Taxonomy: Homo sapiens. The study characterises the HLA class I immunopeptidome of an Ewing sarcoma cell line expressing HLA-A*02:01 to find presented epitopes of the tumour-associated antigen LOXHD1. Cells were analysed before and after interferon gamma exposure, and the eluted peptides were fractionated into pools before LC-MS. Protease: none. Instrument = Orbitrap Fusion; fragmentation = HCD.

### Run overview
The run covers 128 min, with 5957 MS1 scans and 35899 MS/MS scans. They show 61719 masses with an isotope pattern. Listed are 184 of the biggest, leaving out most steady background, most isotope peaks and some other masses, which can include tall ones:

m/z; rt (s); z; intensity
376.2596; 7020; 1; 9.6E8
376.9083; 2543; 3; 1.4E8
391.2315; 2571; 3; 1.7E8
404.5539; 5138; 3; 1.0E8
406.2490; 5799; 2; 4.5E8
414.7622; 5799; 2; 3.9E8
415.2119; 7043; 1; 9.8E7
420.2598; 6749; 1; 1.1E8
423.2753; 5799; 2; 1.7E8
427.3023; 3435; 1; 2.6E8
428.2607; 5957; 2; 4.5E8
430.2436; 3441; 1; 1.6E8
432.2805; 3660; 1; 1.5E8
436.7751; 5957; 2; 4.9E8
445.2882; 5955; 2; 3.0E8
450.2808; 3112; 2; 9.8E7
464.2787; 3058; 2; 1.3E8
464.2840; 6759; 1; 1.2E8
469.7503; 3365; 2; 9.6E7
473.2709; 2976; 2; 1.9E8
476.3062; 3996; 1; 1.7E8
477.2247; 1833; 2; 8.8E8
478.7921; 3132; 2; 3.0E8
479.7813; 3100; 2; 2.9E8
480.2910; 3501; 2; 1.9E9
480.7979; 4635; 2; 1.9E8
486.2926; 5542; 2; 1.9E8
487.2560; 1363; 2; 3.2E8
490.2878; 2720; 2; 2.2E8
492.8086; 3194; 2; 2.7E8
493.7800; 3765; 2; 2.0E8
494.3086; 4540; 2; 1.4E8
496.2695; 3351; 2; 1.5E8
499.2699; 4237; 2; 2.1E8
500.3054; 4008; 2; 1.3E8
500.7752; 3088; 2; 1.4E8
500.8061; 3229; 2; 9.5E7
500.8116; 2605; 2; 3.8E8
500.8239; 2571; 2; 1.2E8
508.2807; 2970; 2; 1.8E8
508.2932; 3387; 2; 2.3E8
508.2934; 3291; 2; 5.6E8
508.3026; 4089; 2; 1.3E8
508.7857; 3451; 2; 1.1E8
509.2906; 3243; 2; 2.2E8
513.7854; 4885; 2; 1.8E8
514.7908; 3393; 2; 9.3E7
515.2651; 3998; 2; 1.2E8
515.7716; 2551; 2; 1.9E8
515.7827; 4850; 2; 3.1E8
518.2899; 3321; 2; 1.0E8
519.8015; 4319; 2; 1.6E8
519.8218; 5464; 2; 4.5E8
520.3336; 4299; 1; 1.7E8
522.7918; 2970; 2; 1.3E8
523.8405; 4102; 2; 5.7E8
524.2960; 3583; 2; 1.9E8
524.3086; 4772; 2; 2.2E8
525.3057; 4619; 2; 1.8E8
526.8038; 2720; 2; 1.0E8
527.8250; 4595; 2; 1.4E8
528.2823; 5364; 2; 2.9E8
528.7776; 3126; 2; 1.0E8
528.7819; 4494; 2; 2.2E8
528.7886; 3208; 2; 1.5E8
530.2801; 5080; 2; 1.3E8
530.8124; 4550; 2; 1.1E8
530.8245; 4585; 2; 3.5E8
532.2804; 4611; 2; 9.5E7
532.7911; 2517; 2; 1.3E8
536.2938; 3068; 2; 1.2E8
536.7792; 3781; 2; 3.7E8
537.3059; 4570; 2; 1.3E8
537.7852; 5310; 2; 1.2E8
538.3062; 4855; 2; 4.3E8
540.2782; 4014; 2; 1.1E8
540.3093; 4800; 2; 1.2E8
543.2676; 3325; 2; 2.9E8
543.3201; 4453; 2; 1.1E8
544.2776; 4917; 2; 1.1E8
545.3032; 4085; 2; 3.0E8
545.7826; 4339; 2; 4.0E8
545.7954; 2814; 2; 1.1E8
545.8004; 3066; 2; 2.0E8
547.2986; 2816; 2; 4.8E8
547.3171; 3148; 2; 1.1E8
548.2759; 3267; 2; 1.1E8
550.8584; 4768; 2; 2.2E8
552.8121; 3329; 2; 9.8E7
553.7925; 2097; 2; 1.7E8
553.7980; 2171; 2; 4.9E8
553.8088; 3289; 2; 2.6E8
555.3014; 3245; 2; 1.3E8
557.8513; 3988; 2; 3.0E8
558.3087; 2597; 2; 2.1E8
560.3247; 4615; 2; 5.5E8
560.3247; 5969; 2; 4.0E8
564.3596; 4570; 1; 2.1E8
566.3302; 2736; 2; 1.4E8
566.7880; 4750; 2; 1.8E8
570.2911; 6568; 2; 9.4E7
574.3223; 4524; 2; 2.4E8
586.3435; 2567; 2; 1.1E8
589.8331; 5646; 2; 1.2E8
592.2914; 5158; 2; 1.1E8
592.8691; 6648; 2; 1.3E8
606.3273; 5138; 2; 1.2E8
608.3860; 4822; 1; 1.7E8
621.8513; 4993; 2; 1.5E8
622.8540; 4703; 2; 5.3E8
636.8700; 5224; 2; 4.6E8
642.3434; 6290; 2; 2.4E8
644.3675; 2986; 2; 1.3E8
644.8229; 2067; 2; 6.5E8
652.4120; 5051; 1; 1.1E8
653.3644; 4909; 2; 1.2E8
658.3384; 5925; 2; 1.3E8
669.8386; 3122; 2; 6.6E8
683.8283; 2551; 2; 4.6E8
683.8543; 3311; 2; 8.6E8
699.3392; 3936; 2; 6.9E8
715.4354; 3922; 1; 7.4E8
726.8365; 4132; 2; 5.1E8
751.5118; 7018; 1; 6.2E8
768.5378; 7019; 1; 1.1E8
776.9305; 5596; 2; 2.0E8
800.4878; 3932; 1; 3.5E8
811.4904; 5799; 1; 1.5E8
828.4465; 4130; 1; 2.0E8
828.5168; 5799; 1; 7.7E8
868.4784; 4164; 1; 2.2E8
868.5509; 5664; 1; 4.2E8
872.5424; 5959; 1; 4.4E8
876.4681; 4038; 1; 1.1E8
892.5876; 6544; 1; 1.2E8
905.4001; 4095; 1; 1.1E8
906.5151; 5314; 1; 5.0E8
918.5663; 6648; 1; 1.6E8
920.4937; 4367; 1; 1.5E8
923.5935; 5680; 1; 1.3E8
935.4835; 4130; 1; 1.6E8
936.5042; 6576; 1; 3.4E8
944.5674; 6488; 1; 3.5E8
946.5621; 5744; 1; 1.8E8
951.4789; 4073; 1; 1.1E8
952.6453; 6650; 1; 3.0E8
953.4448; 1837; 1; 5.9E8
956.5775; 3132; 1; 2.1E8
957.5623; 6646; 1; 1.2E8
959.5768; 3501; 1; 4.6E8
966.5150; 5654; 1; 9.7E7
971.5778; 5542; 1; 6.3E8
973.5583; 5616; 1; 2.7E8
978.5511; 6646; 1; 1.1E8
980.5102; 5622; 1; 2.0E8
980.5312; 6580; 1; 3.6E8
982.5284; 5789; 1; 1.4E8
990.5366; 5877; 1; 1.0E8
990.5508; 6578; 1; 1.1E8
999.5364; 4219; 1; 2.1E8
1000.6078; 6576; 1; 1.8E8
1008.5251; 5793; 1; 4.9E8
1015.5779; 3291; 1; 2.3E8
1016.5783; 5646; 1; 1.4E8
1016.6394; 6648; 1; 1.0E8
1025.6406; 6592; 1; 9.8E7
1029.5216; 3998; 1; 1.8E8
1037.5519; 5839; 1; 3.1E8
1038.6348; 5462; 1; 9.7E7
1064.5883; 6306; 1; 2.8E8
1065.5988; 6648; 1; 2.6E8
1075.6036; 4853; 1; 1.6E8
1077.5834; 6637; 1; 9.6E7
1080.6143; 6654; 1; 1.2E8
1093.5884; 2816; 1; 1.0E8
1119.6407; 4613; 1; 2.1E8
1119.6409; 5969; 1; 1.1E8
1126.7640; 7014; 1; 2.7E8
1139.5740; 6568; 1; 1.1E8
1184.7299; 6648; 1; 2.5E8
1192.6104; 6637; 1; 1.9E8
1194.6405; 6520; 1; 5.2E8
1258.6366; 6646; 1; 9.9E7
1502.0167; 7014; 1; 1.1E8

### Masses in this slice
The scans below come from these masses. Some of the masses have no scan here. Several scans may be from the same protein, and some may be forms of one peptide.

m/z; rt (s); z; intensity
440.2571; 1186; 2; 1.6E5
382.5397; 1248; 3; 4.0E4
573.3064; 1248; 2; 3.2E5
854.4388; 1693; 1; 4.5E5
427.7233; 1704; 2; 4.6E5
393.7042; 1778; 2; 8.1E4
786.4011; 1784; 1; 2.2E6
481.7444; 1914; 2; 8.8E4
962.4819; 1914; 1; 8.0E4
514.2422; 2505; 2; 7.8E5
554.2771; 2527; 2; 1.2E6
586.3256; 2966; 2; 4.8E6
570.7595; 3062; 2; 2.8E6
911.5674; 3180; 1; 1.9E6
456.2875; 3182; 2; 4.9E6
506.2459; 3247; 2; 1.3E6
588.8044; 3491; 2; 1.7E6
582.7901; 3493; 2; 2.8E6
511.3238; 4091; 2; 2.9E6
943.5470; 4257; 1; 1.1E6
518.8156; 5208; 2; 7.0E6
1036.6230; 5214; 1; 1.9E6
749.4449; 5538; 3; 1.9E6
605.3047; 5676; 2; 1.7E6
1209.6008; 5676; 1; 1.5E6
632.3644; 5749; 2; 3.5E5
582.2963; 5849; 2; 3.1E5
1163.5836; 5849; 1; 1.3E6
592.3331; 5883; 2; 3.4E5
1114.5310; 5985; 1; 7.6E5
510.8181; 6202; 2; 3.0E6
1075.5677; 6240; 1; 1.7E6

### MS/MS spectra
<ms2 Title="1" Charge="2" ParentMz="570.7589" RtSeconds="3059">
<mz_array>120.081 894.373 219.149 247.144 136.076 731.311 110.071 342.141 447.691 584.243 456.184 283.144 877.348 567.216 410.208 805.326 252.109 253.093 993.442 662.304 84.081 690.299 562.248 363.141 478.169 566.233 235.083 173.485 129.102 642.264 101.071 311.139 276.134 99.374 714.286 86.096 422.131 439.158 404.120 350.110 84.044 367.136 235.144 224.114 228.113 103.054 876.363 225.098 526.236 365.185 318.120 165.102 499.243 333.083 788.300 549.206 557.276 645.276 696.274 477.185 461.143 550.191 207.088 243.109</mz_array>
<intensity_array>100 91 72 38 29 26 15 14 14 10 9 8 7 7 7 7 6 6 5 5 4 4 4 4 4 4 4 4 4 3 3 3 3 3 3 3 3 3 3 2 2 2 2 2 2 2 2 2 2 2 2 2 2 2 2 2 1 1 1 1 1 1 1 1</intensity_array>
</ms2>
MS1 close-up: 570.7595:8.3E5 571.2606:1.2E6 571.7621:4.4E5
Matched peaks:
m/z 120.081: imm F
m/z 894.373: y7
m/z 219.149: a2
m/z 247.144: b2
m/z 136.076: imm Y
m/z 731.311: y6
m/z 110.071: imm H
m/z 342.141: y3
m/z 447.691: y7++
m/z 584.243: y5
m/z 456.184: y4
m/z 283.144: internal YF-CO
m/z 877.348: y7-NH3
m/z 567.216: y5-NH3
m/z 410.208: b3
m/z 252.109: internal NH
m/z 253.093: internal HD
m/z 993.442: y8
m/z 562.248: precursor-NH3++
m/z 566.233: y5-H2O
m/z 101.071: imm Q
m/z 311.139: internal YF
m/z 276.134: internal FQ
m/z 714.286: y6-NH3
m/z 439.158: y4-NH3
m/z 84.044: imm Q-NH3
m/z 367.136: internal NHD
m/z 224.114: internal NH-CO
m/z 876.363: y7-H2O
m/z 225.098: internal HD-CO
m/z 526.236: b8++
m/z 557.276: b4
m/z 243.109: internal QN
Likeliest peptide: FVYFQNHDA
ID confidence: high

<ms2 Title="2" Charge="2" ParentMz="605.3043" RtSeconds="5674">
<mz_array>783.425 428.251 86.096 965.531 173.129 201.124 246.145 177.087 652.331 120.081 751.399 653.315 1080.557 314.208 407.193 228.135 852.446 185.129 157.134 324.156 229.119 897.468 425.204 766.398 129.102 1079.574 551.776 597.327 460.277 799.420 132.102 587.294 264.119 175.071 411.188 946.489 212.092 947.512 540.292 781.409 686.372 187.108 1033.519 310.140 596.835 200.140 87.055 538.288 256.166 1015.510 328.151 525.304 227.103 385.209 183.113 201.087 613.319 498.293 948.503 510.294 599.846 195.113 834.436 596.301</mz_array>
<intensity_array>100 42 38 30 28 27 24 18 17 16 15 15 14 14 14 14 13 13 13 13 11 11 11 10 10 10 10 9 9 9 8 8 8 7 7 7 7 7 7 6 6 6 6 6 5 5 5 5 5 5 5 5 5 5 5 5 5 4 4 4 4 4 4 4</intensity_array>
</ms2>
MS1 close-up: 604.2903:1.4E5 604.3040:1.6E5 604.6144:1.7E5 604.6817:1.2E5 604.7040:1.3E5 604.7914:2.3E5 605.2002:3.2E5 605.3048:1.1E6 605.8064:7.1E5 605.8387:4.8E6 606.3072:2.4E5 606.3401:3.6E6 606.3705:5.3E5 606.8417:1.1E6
Matched peaks:
m/z 86.096: imm L/I
m/z 177.087: y2
m/z 120.081: imm F
m/z 185.129: b2
m/z 157.134: a2
m/z 799.420: b8
m/z 264.119: y3
m/z 411.188: y4
m/z 946.489: b9
m/z 781.409: b8-H2O
m/z 1033.519: b10
m/z 256.166: b3
m/z 1015.510: b10-H2O
m/z 385.209: b4
m/z 613.319: b6
m/z 498.293: b5
m/z 596.301: precursor-H2O++
Likeliest peptide: ALAELDSVFSSA
ID confidence: high
Probably co-isolated: SLLNPPETLNL [z=2] - y1 132.102, b2 201.124, y2 246.145, b3 314.208, b4 428.251, y4 460.277, b5 525.304, y6 686.372, b7 751.399, y7 783.425, b8 852.446, y8 897.468, b9 965.531, b10 1079.574

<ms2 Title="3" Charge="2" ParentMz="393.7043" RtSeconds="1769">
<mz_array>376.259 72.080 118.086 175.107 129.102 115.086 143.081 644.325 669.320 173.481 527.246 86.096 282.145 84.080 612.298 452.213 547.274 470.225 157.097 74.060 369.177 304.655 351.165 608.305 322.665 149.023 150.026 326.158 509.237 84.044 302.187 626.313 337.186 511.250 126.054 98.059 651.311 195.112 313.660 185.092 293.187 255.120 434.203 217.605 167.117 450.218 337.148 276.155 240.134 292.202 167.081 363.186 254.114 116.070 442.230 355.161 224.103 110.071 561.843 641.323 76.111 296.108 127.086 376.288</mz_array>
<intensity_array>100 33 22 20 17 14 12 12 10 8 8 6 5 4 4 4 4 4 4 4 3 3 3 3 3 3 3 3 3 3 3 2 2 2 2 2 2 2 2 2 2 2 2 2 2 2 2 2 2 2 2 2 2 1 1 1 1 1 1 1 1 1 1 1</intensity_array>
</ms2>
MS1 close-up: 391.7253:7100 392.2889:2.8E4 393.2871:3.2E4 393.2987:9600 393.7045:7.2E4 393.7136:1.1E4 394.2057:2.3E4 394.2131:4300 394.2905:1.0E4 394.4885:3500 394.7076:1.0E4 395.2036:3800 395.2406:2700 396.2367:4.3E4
Matched peaks:
m/z 72.080: imm V
m/z 118.086: y1
m/z 175.107: y2
m/z 115.086: a2
m/z 143.081: b2
m/z 644.325: y7
m/z 669.320: b8
m/z 527.246: internal PPSSTG
m/z 282.145: internal PPS
m/z 612.298: b7
m/z 547.274: y6
m/z 470.225: internal PPSST
m/z 157.097: y2-H2O
m/z 74.060: imm T
m/z 369.177: internal PPSS
m/z 626.313: y7-H2O
m/z 337.186: b4
m/z 511.250: b6
m/z 651.311: b8-H2O
m/z 450.218: y5
m/z 276.155: y3
m/z 240.134: b3
m/z 363.186: y4
m/z 641.323: a8
Likeliest peptide: AAPPSSTGV
ID confidence: high

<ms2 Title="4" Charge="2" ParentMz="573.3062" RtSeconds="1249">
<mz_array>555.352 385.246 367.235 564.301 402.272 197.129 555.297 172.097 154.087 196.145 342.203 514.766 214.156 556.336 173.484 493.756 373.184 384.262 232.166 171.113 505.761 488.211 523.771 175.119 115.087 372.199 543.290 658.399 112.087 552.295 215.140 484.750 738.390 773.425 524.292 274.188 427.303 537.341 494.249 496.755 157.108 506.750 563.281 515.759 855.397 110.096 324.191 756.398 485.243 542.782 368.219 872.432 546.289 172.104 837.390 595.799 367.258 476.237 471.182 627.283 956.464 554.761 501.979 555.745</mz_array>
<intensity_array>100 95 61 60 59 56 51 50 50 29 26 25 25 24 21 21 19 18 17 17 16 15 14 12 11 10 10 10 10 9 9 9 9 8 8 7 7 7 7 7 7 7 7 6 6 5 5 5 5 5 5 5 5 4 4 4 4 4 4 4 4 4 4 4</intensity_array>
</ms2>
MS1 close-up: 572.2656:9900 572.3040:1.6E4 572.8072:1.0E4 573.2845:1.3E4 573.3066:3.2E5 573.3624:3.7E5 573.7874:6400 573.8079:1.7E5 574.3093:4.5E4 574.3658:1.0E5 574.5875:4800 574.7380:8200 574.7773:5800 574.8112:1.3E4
Matched peaks:
m/z 564.301: precursor-H2O++
m/z 514.766: b8++
m/z 373.184: b3
m/z 505.761: b8-H2O++
m/z 488.211: b4
m/z 658.399: y5
m/z 112.087: imm R-NH3
m/z 773.425: y6
m/z 274.188: y2
m/z 855.397: b7-NH3
m/z 756.398: y6-NH3
m/z 872.432: b7
m/z 471.182: b4-NH3
m/z 627.283: b5-NH3
Likeliest peptide: RTDDRVERV
ID confidence: high

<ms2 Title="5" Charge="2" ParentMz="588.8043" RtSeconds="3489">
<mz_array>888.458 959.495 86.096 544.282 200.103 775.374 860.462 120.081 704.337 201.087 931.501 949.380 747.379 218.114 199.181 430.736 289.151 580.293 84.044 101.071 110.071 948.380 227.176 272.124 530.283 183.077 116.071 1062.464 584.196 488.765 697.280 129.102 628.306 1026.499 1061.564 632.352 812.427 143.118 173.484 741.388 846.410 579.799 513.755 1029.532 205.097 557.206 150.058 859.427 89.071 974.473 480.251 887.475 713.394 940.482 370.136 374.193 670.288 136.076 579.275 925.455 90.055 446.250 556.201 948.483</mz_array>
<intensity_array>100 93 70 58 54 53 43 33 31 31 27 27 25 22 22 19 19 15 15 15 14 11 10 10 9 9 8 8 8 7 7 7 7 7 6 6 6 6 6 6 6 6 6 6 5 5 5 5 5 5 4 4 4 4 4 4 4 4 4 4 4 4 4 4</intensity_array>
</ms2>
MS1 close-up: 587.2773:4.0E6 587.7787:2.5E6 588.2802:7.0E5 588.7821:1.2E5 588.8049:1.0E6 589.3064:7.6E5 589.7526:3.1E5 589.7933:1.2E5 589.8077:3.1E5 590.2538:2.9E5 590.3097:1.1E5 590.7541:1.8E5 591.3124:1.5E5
Matched peaks:
m/z 888.458: b8
m/z 959.495: b9
m/z 86.096: imm L/I
m/z 544.282: b10++
m/z 200.103: y2-H2O
m/z 775.374: b7
m/z 860.462: a8
m/z 120.081: imm F
m/z 704.337: b6
m/z 201.087: y2-NH3
m/z 931.501: a9
m/z 747.379: a7
m/z 218.114: y2
m/z 289.151: y3
m/z 580.293: precursor-NH3++
m/z 84.044: imm Q-NH3
m/z 101.071: imm Q
m/z 272.124: y3-NH3
m/z 579.799: precursor-H2O++
m/z 1029.532: y10
m/z 205.097: b2
m/z 859.427: y8
m/z 480.251: b9++
m/z 90.055: y1
Likeliest peptide: FGIDRDAIAQA
ID confidence: high

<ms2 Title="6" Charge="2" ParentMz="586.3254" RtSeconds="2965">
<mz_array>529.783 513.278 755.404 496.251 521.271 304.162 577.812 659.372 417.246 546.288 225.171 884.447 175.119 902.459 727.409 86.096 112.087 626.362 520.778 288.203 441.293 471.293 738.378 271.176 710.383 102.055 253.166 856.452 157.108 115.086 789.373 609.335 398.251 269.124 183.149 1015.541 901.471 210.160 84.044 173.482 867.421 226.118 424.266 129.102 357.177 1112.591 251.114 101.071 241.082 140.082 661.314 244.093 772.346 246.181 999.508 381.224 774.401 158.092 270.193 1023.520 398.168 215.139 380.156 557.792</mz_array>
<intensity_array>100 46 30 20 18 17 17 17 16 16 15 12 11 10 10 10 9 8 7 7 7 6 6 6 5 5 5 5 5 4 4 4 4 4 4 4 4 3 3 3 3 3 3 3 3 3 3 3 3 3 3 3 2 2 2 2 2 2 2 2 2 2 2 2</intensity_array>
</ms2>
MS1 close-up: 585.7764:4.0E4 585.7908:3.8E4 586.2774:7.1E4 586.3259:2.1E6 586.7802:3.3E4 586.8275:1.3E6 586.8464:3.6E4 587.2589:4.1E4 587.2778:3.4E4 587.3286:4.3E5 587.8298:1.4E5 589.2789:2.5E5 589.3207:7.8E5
Matched peaks:
m/z 513.278: b4
m/z 755.404: b6
m/z 496.251: b4-NH3
m/z 577.812: precursor-NH3++
m/z 659.372: y5
m/z 417.246: y3
m/z 546.288: y4
m/z 884.447: b7
m/z 902.459: y7
m/z 727.409: a6
m/z 86.096: imm L/I
m/z 112.087: imm R-NH3
m/z 626.362: b5
m/z 520.778: b8++
m/z 288.203: y2
m/z 738.378: b6-NH3
m/z 271.176: y2-NH3
m/z 102.055: imm E
m/z 253.166: b2-NH3
m/z 856.452: a7
m/z 609.335: b5-NH3
m/z 398.251: b3
m/z 1015.541: y8
m/z 84.044: imm E-H2O
m/z 867.421: b7-NH3
m/z 357.177: internal LQD
m/z 101.071: imm Q
m/z 244.093: internal QD
m/z 381.224: b3-NH3
m/z 774.401: y6
m/z 270.193: b2
m/z 1023.520: b8-NH3
Likeliest peptide: RLQDIEERI
ID confidence: high

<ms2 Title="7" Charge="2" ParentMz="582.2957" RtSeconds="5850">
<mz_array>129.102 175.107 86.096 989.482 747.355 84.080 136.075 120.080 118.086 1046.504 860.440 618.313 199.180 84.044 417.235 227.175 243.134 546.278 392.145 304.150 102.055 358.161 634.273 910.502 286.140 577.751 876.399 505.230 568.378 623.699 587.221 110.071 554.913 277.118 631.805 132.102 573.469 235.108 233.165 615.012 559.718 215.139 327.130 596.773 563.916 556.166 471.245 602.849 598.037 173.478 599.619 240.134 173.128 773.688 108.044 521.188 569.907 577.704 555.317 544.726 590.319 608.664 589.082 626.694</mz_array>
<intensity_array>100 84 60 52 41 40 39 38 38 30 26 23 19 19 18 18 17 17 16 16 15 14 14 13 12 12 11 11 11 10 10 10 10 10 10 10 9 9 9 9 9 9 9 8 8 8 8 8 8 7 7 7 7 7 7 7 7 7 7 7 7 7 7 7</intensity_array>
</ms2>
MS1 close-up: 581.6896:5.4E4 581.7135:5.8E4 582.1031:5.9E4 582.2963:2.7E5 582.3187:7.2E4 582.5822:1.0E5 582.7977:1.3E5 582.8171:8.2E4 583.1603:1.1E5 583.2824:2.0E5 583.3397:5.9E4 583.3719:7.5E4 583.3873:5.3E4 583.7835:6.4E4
Matched peaks:
m/z 175.107: y2
m/z 86.096: imm L/I
m/z 989.482: b8
m/z 747.355: b6
m/z 120.080: imm F
m/z 118.086: y1
m/z 1046.504: b9
m/z 860.440: b7
m/z 618.313: b5
m/z 199.180: a2
m/z 84.044: imm E-H2O
m/z 417.235: y4
m/z 227.175: b2
m/z 243.134: internal LE
m/z 546.278: y5
m/z 392.145: internal EDF
m/z 304.150: y3
m/z 102.055: imm E
m/z 358.161: internal LED
m/z 286.140: y3-H2O
m/z 505.230: internal LEDF
m/z 277.118: internal FE
m/z 215.139: internal LE-CO
m/z 471.245: b4
m/z 521.188: internal EDFE
m/z 590.319: a5
Likeliest peptide: ILEDFELEGV
ID confidence: high

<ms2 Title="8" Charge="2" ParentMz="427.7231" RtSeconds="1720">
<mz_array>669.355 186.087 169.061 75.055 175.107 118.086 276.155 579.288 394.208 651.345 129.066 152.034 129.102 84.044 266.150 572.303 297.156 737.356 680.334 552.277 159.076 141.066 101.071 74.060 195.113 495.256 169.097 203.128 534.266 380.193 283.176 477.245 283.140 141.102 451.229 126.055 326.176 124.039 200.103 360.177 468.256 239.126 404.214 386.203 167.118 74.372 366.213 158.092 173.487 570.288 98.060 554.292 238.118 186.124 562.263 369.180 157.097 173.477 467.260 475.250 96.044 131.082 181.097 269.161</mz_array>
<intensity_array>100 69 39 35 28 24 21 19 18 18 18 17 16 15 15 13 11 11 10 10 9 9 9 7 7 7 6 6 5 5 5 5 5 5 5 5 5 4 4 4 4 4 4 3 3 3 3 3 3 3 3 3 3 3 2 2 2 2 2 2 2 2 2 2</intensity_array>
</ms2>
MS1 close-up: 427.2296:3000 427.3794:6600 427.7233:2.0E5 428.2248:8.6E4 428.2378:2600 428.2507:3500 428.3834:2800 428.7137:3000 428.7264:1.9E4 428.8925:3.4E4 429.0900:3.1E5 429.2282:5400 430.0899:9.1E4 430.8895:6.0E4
Matched peaks:
m/z 669.355: y7
m/z 186.087: b2
m/z 169.061: b2-NH3
m/z 175.107: y2
m/z 118.086: y1
m/z 276.155: y3
m/z 579.288: b6
m/z 394.208: internal QPPA
m/z 651.345: y7-H2O
m/z 84.044: imm Q-NH3
m/z 266.150: internal PPA
m/z 572.303: y6
m/z 297.156: internal PAQ
m/z 737.356: b8
m/z 680.334: b7
m/z 552.277: internal PPAQTG
m/z 159.076: internal TG
m/z 141.066: internal TG-H2O
m/z 101.071: imm Q
m/z 74.060: imm T
m/z 195.113: internal PP
m/z 495.256: internal PPAQT
m/z 169.097: internal PA
m/z 380.193: b4
m/z 283.140: b3
m/z 141.102: internal PA-CO
m/z 451.229: b5
m/z 200.103: internal AQ
m/z 404.214: y4
m/z 386.203: y4-H2O
m/z 167.118: internal PP-CO
m/z 158.092: a2
m/z 554.292: y6-H2O
m/z 562.263: b6-NH3
m/z 157.097: y2-H2O
m/z 475.250: y5
m/z 131.082: internal TG-CO
Likeliest peptide: GQPPAQTGV
ID confidence: high

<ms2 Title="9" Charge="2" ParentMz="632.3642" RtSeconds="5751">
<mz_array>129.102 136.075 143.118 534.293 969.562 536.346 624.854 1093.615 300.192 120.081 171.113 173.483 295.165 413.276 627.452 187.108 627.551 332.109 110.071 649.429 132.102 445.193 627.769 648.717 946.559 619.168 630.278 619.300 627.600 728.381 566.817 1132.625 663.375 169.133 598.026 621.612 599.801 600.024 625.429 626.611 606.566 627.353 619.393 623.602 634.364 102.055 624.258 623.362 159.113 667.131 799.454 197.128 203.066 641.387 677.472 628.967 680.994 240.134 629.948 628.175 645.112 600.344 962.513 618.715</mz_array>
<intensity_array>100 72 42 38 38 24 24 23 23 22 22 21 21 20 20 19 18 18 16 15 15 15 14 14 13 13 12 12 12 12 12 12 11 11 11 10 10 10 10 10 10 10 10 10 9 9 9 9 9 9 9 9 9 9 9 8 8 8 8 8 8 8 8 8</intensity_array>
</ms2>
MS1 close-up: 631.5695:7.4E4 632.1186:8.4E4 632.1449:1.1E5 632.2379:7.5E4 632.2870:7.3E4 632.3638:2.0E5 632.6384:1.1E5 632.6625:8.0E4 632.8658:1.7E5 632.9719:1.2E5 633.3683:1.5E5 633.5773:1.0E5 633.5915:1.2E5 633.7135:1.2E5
Matched peaks:
m/z 136.075: imm Y
m/z 143.118: a2
m/z 969.562: b9
m/z 536.346: y4
m/z 1093.615: y9
m/z 171.113: b2
m/z 295.165: y2
m/z 332.109: internal SDE
m/z 649.429: y5
m/z 132.102: y1
m/z 445.193: internal SDEL
m/z 728.381: b7
m/z 566.817: b10++
m/z 1132.625: b10
m/z 102.055: imm E
m/z 623.362: precursor-H2O++
m/z 240.134: b3-H2O
Likeliest peptide: AVSDELIKLYL
ID confidence: high

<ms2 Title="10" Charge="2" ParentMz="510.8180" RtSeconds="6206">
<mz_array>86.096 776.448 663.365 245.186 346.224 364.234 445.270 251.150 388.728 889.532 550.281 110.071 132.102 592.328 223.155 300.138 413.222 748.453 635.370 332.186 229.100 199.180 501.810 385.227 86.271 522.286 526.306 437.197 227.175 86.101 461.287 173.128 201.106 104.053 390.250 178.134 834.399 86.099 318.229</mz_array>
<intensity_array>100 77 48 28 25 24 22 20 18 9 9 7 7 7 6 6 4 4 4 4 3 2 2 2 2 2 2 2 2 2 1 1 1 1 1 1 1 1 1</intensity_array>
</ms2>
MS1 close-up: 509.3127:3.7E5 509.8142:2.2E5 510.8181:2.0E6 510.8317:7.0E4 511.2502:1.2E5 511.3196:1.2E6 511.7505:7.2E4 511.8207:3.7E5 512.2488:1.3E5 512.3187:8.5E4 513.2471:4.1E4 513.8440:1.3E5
Matched peaks:
m/z 86.096: imm L/I
m/z 776.448: b7
m/z 663.365: b6
m/z 245.186: y2
m/z 346.224: b3-H2O
m/z 364.234: b3
m/z 445.270: b8++
m/z 251.150: b2
m/z 388.728: b7++
m/z 889.532: b8
m/z 110.071: imm H
m/z 132.102: y1
m/z 592.328: b5
m/z 223.155: a2
m/z 300.138: internal PMA
m/z 413.222: internal IPMA
m/z 748.453: a7
m/z 635.370: a6
m/z 332.186: b6++
m/z 229.100: internal PM
m/z 501.810: precursor-H2O++
m/z 526.306: internal PMAIL
m/z 227.175: y2-H2O
m/z 461.287: b4
m/z 201.106: internal PM-CO
m/z 104.053: imm M
Likeliest peptide: HLIPMAILL
ID confidence: high

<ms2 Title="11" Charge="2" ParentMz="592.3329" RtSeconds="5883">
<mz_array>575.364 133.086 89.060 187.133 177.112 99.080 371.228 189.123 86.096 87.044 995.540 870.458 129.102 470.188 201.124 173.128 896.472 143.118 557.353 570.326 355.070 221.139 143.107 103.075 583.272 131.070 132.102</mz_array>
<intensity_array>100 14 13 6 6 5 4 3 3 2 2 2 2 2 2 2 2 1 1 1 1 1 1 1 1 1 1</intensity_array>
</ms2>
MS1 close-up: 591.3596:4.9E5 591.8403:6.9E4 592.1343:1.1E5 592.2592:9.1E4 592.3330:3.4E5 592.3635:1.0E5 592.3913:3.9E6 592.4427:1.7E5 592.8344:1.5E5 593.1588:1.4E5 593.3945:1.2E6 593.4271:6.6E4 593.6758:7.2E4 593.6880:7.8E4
Matched peaks:
m/z 189.123: y2
m/z 86.096: imm L/I
m/z 995.540: b9
m/z 870.458: y8
m/z 201.124: b2
m/z 173.128: a2
m/z 896.472: b8
m/z 132.102: y1
Likeliest peptide: SLLPDEQIVGI
ID confidence: fairly high

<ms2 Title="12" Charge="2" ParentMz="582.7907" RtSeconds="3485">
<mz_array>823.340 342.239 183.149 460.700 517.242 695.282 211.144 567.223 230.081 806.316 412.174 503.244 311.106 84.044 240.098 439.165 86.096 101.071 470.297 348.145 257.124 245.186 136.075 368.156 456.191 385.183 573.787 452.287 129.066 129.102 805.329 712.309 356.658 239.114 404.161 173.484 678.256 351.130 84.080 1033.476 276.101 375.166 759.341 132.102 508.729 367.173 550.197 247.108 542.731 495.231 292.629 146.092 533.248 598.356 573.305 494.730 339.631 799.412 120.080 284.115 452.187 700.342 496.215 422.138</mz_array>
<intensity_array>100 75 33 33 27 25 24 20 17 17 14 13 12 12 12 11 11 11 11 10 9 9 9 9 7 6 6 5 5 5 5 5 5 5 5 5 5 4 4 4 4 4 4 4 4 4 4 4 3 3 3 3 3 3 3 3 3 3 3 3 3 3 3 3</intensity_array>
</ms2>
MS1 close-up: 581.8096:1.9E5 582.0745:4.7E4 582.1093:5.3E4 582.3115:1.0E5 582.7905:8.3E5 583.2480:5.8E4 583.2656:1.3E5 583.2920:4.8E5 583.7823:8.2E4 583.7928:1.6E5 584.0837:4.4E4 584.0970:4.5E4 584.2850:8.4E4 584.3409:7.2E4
Matched peaks:
m/z 823.340: b6
m/z 342.239: y3
m/z 183.149: internal PL-CO
m/z 695.282: b5
m/z 211.144: internal PL
m/z 567.223: b4
m/z 806.316: b6-NH3
m/z 311.106: b2
m/z 84.044: imm Q-NH3
m/z 439.165: b3
m/z 86.096: imm L/I
m/z 101.071: imm Q
m/z 470.297: y4
m/z 257.124: internal QQ
m/z 245.186: y2
m/z 136.075: imm Y
m/z 385.183: internal QQQ
m/z 573.787: precursor-H2O++
m/z 452.287: y4-H2O
m/z 805.329: b6-H2O
m/z 404.161: internal M[Oxidation]QQ
m/z 678.256: b5-NH3
m/z 1033.476: b8
m/z 276.101: internal M[Oxidation]Q
m/z 375.166: b3-CH4SO
m/z 759.341: b6-CH4SO
m/z 132.102: y1
m/z 550.197: b4-NH3
m/z 247.108: b2-CH4SO
m/z 598.356: y5
m/z 422.138: b3-NH3
Likeliest peptide: YM[Oxidation]QQQQPLL
ID confidence: high

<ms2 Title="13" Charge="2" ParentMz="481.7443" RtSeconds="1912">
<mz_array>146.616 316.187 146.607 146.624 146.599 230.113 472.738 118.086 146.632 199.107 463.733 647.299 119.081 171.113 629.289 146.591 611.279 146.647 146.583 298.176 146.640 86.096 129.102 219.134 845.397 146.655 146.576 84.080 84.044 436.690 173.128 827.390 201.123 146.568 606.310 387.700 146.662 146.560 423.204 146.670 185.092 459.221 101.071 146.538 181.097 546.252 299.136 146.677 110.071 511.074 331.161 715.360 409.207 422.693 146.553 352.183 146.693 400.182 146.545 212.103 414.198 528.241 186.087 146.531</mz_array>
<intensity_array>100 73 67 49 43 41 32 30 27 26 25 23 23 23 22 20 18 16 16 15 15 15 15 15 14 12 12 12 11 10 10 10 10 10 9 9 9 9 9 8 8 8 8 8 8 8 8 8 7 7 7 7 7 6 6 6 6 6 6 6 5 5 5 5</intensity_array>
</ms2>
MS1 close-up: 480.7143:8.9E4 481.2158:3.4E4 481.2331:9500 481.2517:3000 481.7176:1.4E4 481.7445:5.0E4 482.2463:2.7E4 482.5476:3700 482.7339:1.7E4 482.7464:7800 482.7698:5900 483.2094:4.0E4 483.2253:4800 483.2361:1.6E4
Matched peaks:
m/z 316.187: y3
m/z 230.113: b2
m/z 472.738: precursor-H2O++
m/z 118.086: y1
m/z 647.299: b6
m/z 629.289: b6-H2O
m/z 298.176: y3-H2O
m/z 219.134: y2
m/z 845.397: b8
m/z 84.044: imm Q-NH3
m/z 827.390: b8-H2O
m/z 201.123: y2-H2O
m/z 459.221: b4
m/z 101.071: imm Q
m/z 546.252: b5
m/z 331.161: b3
m/z 715.360: y7-H2O
m/z 212.103: b2-H2O
m/z 414.198: internal QSTP
m/z 528.241: b5-H2O
Likeliest peptide: TQTQSTPTV
ID confidence: high

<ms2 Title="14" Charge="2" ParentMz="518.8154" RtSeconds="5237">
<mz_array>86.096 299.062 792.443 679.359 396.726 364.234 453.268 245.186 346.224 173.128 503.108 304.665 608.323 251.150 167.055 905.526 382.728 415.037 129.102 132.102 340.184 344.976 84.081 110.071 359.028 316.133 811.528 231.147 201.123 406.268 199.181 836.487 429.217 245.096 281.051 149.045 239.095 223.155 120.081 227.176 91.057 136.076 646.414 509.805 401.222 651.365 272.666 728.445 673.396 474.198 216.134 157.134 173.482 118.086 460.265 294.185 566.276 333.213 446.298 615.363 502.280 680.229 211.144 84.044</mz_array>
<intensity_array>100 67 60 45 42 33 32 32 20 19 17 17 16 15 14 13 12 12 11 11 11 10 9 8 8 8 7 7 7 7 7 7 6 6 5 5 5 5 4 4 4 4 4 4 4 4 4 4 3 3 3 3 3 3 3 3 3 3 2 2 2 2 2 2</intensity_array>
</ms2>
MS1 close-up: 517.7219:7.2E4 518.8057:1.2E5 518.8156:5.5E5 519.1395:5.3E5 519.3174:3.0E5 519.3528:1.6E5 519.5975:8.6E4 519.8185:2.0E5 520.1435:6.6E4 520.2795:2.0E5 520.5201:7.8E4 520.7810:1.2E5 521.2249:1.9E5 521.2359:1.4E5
Compared with scan 10, the neutral mass is about 15.99 Da heavier. Recurring here: scan 10's b2, b3, y1 and y2. Shifted by that mass, divided by the ion's charge: scan 10's b5 to 608.323, b6 to 679.359, b6++ to 340.184, b7 to 792.443, b7++ to 396.726.
Matched peaks:
m/z 86.096: imm L/I
m/z 792.443: b7
m/z 679.359: b6
m/z 396.726: b7++
m/z 364.234: b3
m/z 453.268: b8++
m/z 245.186: y2
m/z 346.224: b3-H2O
m/z 304.665: b5++
m/z 608.323: b5
m/z 251.150: b2
m/z 905.526: b8
m/z 132.102: y1
m/z 340.184: b6++
m/z 110.071: imm H
m/z 316.133: internal PM[Oxidation]A
m/z 231.147: b4++
m/z 429.217: internal IPM[Oxidation]A
m/z 245.096: internal PM[Oxidation]
m/z 223.155: a2
m/z 227.176: y2-H2O
m/z 509.805: precursor-H2O++
m/z 651.365: a6
m/z 728.445: b7-CH4SO
m/z 673.396: y6
m/z 615.363: b6-CH4SO
m/z 211.144: internal IP
Likeliest peptide: HLIPM[Oxidation]AILL
ID confidence: high

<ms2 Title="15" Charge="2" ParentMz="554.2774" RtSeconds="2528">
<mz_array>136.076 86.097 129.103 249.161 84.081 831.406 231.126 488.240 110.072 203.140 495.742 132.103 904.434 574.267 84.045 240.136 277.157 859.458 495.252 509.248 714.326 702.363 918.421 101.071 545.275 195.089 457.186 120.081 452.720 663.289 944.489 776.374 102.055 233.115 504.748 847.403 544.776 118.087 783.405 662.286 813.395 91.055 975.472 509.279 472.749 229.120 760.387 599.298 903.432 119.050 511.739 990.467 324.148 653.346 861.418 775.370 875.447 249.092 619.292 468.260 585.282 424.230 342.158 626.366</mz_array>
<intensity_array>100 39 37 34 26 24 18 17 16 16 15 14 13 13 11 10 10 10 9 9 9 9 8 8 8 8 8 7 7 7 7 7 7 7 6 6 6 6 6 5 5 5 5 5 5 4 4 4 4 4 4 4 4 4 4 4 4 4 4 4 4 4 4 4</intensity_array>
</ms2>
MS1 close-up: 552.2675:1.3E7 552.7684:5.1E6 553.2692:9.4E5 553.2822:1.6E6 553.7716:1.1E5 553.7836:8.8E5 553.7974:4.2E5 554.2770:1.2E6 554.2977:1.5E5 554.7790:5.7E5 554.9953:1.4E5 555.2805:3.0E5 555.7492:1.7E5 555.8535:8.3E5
Matched peaks:
m/z 136.076: imm Y
m/z 86.097: imm L/I
m/z 249.161: a2
m/z 84.081: imm K-NH3
m/z 831.406: y7
m/z 110.072: imm H
m/z 495.742: b8++
m/z 574.267: y5
m/z 84.045: imm E-H2O
m/z 277.157: b2
m/z 702.363: y6
m/z 545.275: precursor-H2O++
m/z 195.089: internal HG
m/z 457.186: internal HGFD
m/z 120.081: imm F
m/z 944.489: y8
m/z 102.055: imm E
m/z 233.115: y2
m/z 118.087: y1
m/z 813.395: y7-H2O
m/z 472.749: y8++
m/z 990.467: b8
m/z 653.346: b5-H2O
m/z 875.447: b7
m/z 342.158: internal HGF
Likeliest peptide: YLEKHGFDV
ID confidence: high

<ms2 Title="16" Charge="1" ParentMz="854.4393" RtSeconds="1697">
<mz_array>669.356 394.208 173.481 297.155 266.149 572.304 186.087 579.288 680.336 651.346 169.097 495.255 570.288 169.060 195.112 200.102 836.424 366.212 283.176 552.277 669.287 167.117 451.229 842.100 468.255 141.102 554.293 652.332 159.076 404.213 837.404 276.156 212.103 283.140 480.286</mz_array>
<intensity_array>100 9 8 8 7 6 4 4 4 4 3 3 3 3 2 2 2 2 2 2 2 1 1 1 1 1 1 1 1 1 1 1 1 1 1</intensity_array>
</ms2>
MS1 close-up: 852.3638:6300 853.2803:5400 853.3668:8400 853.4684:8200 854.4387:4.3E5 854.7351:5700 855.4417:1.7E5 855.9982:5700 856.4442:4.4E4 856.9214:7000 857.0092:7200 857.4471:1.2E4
Same neutral mass as scan 8, in a different charge state and at about the same time. Shared peaks include scan 8's b3, b5, b6, b7, y3, y4, y6 and y7.
Matched peaks:
m/z 669.356: y7
m/z 394.208: internal QPPA
m/z 297.155: internal PAQ
m/z 266.149: internal PPA
m/z 572.304: y6
m/z 186.087: b2
m/z 579.288: b6
m/z 680.336: b7
m/z 651.346: y7-H2O
m/z 169.097: internal PA
m/z 495.255: internal PPAQT
m/z 195.112: internal PP
m/z 200.102: internal AQ
m/z 836.424: precursor-H2O
m/z 552.277: internal PPAQTG
m/z 167.117: internal PP-CO
m/z 451.229: b5
m/z 141.102: internal PA-CO
m/z 554.293: y6-H2O
m/z 652.332: y7-NH3
m/z 159.076: internal TG
m/z 404.213: y4
m/z 837.404: precursor-NH3
m/z 276.156: y3
m/z 283.140: b3
Likeliest peptide: GQPPAQTGV
ID confidence: high

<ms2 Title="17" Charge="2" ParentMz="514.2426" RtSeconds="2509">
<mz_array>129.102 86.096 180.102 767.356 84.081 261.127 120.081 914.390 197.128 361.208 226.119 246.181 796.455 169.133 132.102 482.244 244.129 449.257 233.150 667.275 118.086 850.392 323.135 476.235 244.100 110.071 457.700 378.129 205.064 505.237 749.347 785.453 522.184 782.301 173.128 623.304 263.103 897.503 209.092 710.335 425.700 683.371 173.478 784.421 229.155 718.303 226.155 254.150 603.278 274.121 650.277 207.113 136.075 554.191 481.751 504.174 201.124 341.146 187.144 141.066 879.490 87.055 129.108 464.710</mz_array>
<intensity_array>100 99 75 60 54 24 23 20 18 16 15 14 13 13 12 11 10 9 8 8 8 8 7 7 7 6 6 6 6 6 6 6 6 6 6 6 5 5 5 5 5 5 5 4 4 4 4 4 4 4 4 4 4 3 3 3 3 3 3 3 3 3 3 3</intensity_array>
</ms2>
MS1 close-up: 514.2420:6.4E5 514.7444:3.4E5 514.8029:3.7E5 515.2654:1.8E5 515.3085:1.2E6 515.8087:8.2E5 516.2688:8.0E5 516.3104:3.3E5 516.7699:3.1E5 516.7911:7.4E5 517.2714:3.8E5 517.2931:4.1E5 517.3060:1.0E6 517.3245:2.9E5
Matched peaks:
m/z 86.096: imm L/I
m/z 767.356: y7
m/z 84.081: imm K-NH3
m/z 261.127: b2
m/z 120.081: imm F
m/z 914.390: y8
m/z 197.128: b2-CH4SO
m/z 361.208: y3
m/z 246.181: y2
m/z 482.244: precursor-CH4SO++
m/z 667.275: b6
m/z 118.086: y1
m/z 850.392: y8-CH4SO
m/z 476.235: y4
m/z 457.700: y8++
m/z 378.129: internal FDD
m/z 505.237: precursor-H2O++
m/z 749.347: y7-H2O
m/z 782.301: b7
m/z 623.304: y5
m/z 710.335: y6
m/z 425.700: y8-CH4SO++
m/z 229.155: y2-NH3
m/z 718.303: b7-CH4SO
m/z 254.150: b3-CH4SO
m/z 603.278: b6-CH4SO
Likeliest peptide: LM[Oxidation]GSFDDKV
ID confidence: high

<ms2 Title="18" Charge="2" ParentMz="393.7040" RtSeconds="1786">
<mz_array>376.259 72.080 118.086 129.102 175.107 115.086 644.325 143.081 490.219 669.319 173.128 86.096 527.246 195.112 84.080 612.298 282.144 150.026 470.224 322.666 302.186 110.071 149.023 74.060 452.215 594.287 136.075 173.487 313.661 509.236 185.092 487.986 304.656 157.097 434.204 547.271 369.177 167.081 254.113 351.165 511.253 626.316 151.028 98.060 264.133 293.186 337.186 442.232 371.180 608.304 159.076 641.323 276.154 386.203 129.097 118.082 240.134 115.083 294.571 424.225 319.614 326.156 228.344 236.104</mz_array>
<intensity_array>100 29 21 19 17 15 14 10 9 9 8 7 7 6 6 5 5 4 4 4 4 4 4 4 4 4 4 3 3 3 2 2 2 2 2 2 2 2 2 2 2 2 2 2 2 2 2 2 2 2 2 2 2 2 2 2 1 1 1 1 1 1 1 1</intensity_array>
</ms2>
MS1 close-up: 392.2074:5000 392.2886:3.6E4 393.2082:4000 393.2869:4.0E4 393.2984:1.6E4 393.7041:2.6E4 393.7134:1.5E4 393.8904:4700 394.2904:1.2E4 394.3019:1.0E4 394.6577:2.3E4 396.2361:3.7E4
The same precursor as scan 3 and at about the same time. Recurring here: that scan's b6, b7, b8, y1, y2, y3, y6 and y7.
Matched peaks:
m/z 72.080: imm V
m/z 118.086: y1
m/z 175.107: y2
m/z 115.086: a2
m/z 644.325: y7
m/z 143.081: b2
m/z 669.319: b8
m/z 527.246: internal PPSSTG
m/z 612.298: b7
m/z 282.144: internal PPS
m/z 470.224: internal PPSST
m/z 74.060: imm T
m/z 594.287: b7-H2O
m/z 157.097: y2-H2O
m/z 547.271: y6
m/z 369.177: internal PPSS
m/z 511.253: b6
m/z 626.316: y7-H2O
m/z 264.133: internal PPS-H2O
m/z 337.186: b4
m/z 641.323: a8
m/z 276.154: y3
m/z 240.134: b3
Likeliest peptide: AAPPSSTGV
ID confidence: high

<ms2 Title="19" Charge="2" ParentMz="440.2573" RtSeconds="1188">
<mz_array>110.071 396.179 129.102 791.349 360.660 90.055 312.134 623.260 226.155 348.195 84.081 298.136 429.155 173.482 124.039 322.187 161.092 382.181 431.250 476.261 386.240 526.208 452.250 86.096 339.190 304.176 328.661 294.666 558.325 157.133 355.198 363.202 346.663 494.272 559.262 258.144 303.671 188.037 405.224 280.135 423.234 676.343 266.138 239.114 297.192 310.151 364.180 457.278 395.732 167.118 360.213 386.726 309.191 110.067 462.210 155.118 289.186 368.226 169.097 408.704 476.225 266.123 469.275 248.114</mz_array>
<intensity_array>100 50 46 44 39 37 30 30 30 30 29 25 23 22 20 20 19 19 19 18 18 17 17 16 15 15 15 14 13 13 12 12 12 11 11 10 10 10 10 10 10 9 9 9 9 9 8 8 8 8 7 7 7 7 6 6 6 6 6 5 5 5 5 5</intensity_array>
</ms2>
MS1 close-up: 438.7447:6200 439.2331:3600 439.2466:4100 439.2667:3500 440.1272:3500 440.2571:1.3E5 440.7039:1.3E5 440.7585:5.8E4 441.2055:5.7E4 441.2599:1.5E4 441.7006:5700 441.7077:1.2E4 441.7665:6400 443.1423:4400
Matched peaks:
m/z 110.071: imm H
m/z 90.055: y1
m/z 348.195: y7++
m/z 84.081: imm K-NH3
m/z 322.187: b3
m/z 161.092: y2
m/z 431.250: precursor-H2O++
m/z 476.261: b5-H2O
m/z 386.240: y4
m/z 86.096: imm L/I
m/z 339.190: y7-H2O++
m/z 304.176: b3-H2O
m/z 558.325: y6
m/z 157.133: a2
m/z 494.272: b5
m/z 405.224: b4-H2O
m/z 423.234: b4
m/z 297.192: internal APK
m/z 310.151: internal HTA
m/z 457.278: y5
m/z 395.732: b8++
m/z 167.118: b2-H2O
m/z 360.213: b7++
m/z 386.726: b8-H2O++
m/z 289.186: y3
m/z 368.226: y4-H2O
Likeliest peptide: ALHTAPKAA
ID confidence: high

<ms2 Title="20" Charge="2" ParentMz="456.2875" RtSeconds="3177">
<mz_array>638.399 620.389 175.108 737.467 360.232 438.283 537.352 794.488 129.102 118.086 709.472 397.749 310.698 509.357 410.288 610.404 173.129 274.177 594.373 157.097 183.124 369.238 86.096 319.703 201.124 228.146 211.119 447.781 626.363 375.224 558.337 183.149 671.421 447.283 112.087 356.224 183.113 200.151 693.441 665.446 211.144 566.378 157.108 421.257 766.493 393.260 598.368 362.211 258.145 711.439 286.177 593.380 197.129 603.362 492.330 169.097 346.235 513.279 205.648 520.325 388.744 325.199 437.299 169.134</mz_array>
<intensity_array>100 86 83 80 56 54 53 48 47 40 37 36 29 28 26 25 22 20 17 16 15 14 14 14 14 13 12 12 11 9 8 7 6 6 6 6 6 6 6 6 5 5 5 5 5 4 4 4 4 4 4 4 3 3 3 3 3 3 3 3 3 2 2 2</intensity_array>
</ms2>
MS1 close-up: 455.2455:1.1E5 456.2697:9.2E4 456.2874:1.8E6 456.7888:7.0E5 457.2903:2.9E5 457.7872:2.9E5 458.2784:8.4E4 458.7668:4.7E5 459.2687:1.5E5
Matched peaks:
m/z 638.399: b6
m/z 620.389: b6-H2O
m/z 175.108: y2
m/z 737.467: b7
m/z 360.232: b7-H2O++
m/z 438.283: b4
m/z 537.352: b5
m/z 794.488: b8
m/z 118.086: y1
m/z 709.472: a7
m/z 397.749: b8++
m/z 310.698: b6-H2O++
m/z 509.357: a5
m/z 410.288: a4
m/z 610.404: a6
m/z 173.129: internal VT-CO
m/z 274.177: y3
m/z 157.097: y2-H2O
m/z 369.238: b7++
m/z 86.096: imm L/I
m/z 319.703: b6++
m/z 201.124: internal VT
m/z 228.146: b2
m/z 211.119: b2-NH3
m/z 375.224: y4
m/z 183.149: internal PI-CO
m/z 447.283: precursor-H2O++
m/z 112.087: imm R-NH3
m/z 183.113: internal VT-H2O
m/z 200.151: a2
m/z 211.144: internal PI
m/z 421.257: b4-NH3
m/z 766.493: a8
m/z 258.145: internal TVG
m/z 169.097: internal AP
m/z 520.325: b5-NH3
m/z 388.744: b8-H2O++
m/z 325.199: b3
Likeliest peptide: RAPIVTVGV
ID confidence: high

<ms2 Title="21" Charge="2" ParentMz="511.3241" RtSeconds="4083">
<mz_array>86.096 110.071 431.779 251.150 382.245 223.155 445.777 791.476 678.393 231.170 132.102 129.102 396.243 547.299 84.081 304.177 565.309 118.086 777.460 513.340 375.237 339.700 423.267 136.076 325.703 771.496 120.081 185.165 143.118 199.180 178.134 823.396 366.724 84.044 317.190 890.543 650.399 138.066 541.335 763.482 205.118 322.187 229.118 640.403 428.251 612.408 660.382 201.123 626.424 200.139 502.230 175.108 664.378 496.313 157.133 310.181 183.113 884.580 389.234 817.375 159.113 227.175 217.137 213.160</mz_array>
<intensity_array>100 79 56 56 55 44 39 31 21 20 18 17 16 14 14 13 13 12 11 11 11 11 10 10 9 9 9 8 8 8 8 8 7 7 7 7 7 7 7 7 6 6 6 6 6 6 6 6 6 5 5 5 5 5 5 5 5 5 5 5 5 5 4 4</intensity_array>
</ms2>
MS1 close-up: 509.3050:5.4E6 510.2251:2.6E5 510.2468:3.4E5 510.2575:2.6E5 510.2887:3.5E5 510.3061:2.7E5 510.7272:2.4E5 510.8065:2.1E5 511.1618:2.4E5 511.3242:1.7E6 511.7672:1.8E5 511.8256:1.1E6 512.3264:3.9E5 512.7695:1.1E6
Matched peaks:
m/z 86.096: imm L/I
m/z 110.071: imm H
m/z 251.150: b2
m/z 223.155: a2
m/z 445.777: b8++
m/z 791.476: b7
m/z 678.393: b6
m/z 231.170: y2
m/z 132.102: y1
m/z 396.243: b7++
m/z 547.299: b5-H2O
m/z 84.081: imm K-NH3
m/z 304.177: b3-H2O
m/z 565.309: b5
m/z 339.700: b6++
m/z 771.496: y7
m/z 199.180: internal LL-CO
m/z 890.543: b8
m/z 650.399: a6
m/z 763.482: a7
m/z 322.187: b3
m/z 229.118: internal DL
m/z 428.251: internal LAKD
m/z 660.382: b6-H2O
m/z 201.123: internal DL-CO
m/z 200.139: internal AK
m/z 884.580: y8
m/z 227.175: internal LL
m/z 213.160: y2-H2O
Likeliest peptide: HLAKDLLVL
ID confidence: high

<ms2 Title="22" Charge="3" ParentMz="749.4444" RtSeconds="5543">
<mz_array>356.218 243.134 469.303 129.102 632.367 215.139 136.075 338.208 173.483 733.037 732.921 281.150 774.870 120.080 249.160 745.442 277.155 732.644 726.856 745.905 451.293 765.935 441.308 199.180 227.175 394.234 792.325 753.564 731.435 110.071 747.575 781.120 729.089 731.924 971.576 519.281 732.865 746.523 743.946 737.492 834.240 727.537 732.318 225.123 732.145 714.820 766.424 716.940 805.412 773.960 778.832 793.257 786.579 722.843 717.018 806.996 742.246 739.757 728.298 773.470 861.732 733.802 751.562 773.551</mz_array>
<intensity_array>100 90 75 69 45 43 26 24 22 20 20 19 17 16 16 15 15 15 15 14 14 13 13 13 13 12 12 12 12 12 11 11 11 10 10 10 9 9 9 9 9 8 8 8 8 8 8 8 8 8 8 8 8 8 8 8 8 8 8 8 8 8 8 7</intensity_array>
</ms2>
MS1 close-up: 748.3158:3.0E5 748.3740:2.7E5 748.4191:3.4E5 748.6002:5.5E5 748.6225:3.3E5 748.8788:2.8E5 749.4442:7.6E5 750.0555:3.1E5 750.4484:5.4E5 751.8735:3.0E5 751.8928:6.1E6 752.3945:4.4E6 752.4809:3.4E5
Matched peaks: no assignments
Likeliest peptide: no confident match

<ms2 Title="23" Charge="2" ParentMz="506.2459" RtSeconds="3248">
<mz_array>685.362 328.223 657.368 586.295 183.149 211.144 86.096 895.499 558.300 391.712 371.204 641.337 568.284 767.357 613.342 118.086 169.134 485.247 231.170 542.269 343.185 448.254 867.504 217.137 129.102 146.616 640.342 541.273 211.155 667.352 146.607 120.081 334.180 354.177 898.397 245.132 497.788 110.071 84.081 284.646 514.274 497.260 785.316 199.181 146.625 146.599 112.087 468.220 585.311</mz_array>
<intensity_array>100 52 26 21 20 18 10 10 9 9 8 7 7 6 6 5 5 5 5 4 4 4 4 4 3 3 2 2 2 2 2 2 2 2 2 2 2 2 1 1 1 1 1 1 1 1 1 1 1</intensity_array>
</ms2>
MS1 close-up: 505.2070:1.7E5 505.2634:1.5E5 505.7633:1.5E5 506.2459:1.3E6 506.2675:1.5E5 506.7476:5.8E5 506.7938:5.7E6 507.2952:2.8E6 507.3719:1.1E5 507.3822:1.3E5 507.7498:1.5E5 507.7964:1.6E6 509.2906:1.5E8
Against scan 17, this peptide measures about 15.99 Da lighter. The peaks in common include that scan's y1 and y7. Moved by the same mass: scan 17's b2 to 245.132, y8 to 898.397.
Matched peaks:
m/z 86.096: imm L/I
m/z 767.357: y7
m/z 118.086: y1
m/z 217.137: a2
m/z 120.081: imm F
m/z 898.397: y8
m/z 245.132: b2
m/z 84.081: imm K-NH3
Likeliest peptide: LMGSFDDKV
ID confidence: fairly high
Probably co-isolated: RVDNTVPLV [z=2] - y2 231.170, y3 328.223, b3 371.204, b4 485.247, b5 586.295, b6 685.362, b8 895.499

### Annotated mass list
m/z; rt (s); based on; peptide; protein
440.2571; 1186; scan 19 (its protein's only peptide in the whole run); ALHTAPKAA; IRX2 (rests on one peptide)
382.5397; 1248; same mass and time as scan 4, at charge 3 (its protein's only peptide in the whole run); RTDDRVERV; MGST1 (rests on one peptide)
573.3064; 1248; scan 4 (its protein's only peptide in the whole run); RTDDRVERV; MGST1 (rests on one peptide)
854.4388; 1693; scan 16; GQPPAQTGV; CREBBP
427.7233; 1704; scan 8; GQPPAQTGV; CREBBP
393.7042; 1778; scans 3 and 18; AAPPSSTGV; CREBBP
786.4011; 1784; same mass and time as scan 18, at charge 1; AAPPSSTGV; CREBBP
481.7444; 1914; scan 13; TQTQSTPTV; CREBBP
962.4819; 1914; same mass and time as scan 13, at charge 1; TQTQSTPTV; CREBBP
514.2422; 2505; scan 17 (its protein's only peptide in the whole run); LM[Oxidation]GSFDDKV; NCOR1 (rests on one peptide)
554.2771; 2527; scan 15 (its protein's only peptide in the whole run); YLEKHGFDV; KDM7A (rests on one peptide)
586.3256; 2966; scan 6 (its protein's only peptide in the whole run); RLQDIEERI; RBM41 (rests on one peptide)
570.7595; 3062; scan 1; FVYFQNHDA; HNRNPA0
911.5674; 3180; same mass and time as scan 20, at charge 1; RAPIVTVGV; NCAPG
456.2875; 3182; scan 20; RAPIVTVGV; NCAPG
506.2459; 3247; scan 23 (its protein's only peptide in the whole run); LMGSFDDKV; NCOR1 (rests on one peptide)
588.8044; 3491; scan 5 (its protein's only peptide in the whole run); FGIDRDAIAQA; TKT (rests on one peptide)
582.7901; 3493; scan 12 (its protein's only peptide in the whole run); YM[Oxidation]QQQQPLL; TOMM70 (rests on one peptide)
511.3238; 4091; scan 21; HLAKDLLVL; NCAPG
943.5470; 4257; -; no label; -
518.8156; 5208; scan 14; HLIPM[Oxidation]AILL; KIAA0586
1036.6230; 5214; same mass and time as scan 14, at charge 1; HLIPM[Oxidation]AILL; KIAA0586
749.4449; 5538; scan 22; no label; -
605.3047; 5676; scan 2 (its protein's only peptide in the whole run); ALAELDSVFSSA; AGFG1 (rests on one peptide)
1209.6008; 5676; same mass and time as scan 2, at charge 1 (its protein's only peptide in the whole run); ALAELDSVFSSA; AGFG1 (rests on one peptide)
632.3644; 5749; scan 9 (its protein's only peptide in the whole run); AVSDELIKLYL; EIF2B1 (rests on one peptide)
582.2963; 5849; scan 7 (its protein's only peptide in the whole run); ILEDFELEGV; TICRR (rests on one peptide)
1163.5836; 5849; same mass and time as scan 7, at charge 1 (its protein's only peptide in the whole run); ILEDFELEGV; TICRR (rests on one peptide)
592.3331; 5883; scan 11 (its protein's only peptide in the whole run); SLLPDEQIVGI; SYT12 (rests on one peptide)
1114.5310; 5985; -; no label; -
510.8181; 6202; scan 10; HLIPMAILL; KIAA0586
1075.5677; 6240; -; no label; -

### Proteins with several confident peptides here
- Scans 3, 8, 13, 16 and 18: 3 peptides of CREB-binding protein (CREBBP, Q92793). These scans cover residues 580-588, 811-819 and 910-918 of its 2442 residues.
- Scans 20 and 21: 2 peptides of Condensin complex subunit 3 (NCAPG, Q9BPX3). These scans cover residues 470-478 and 862-870 of its 1015 residues.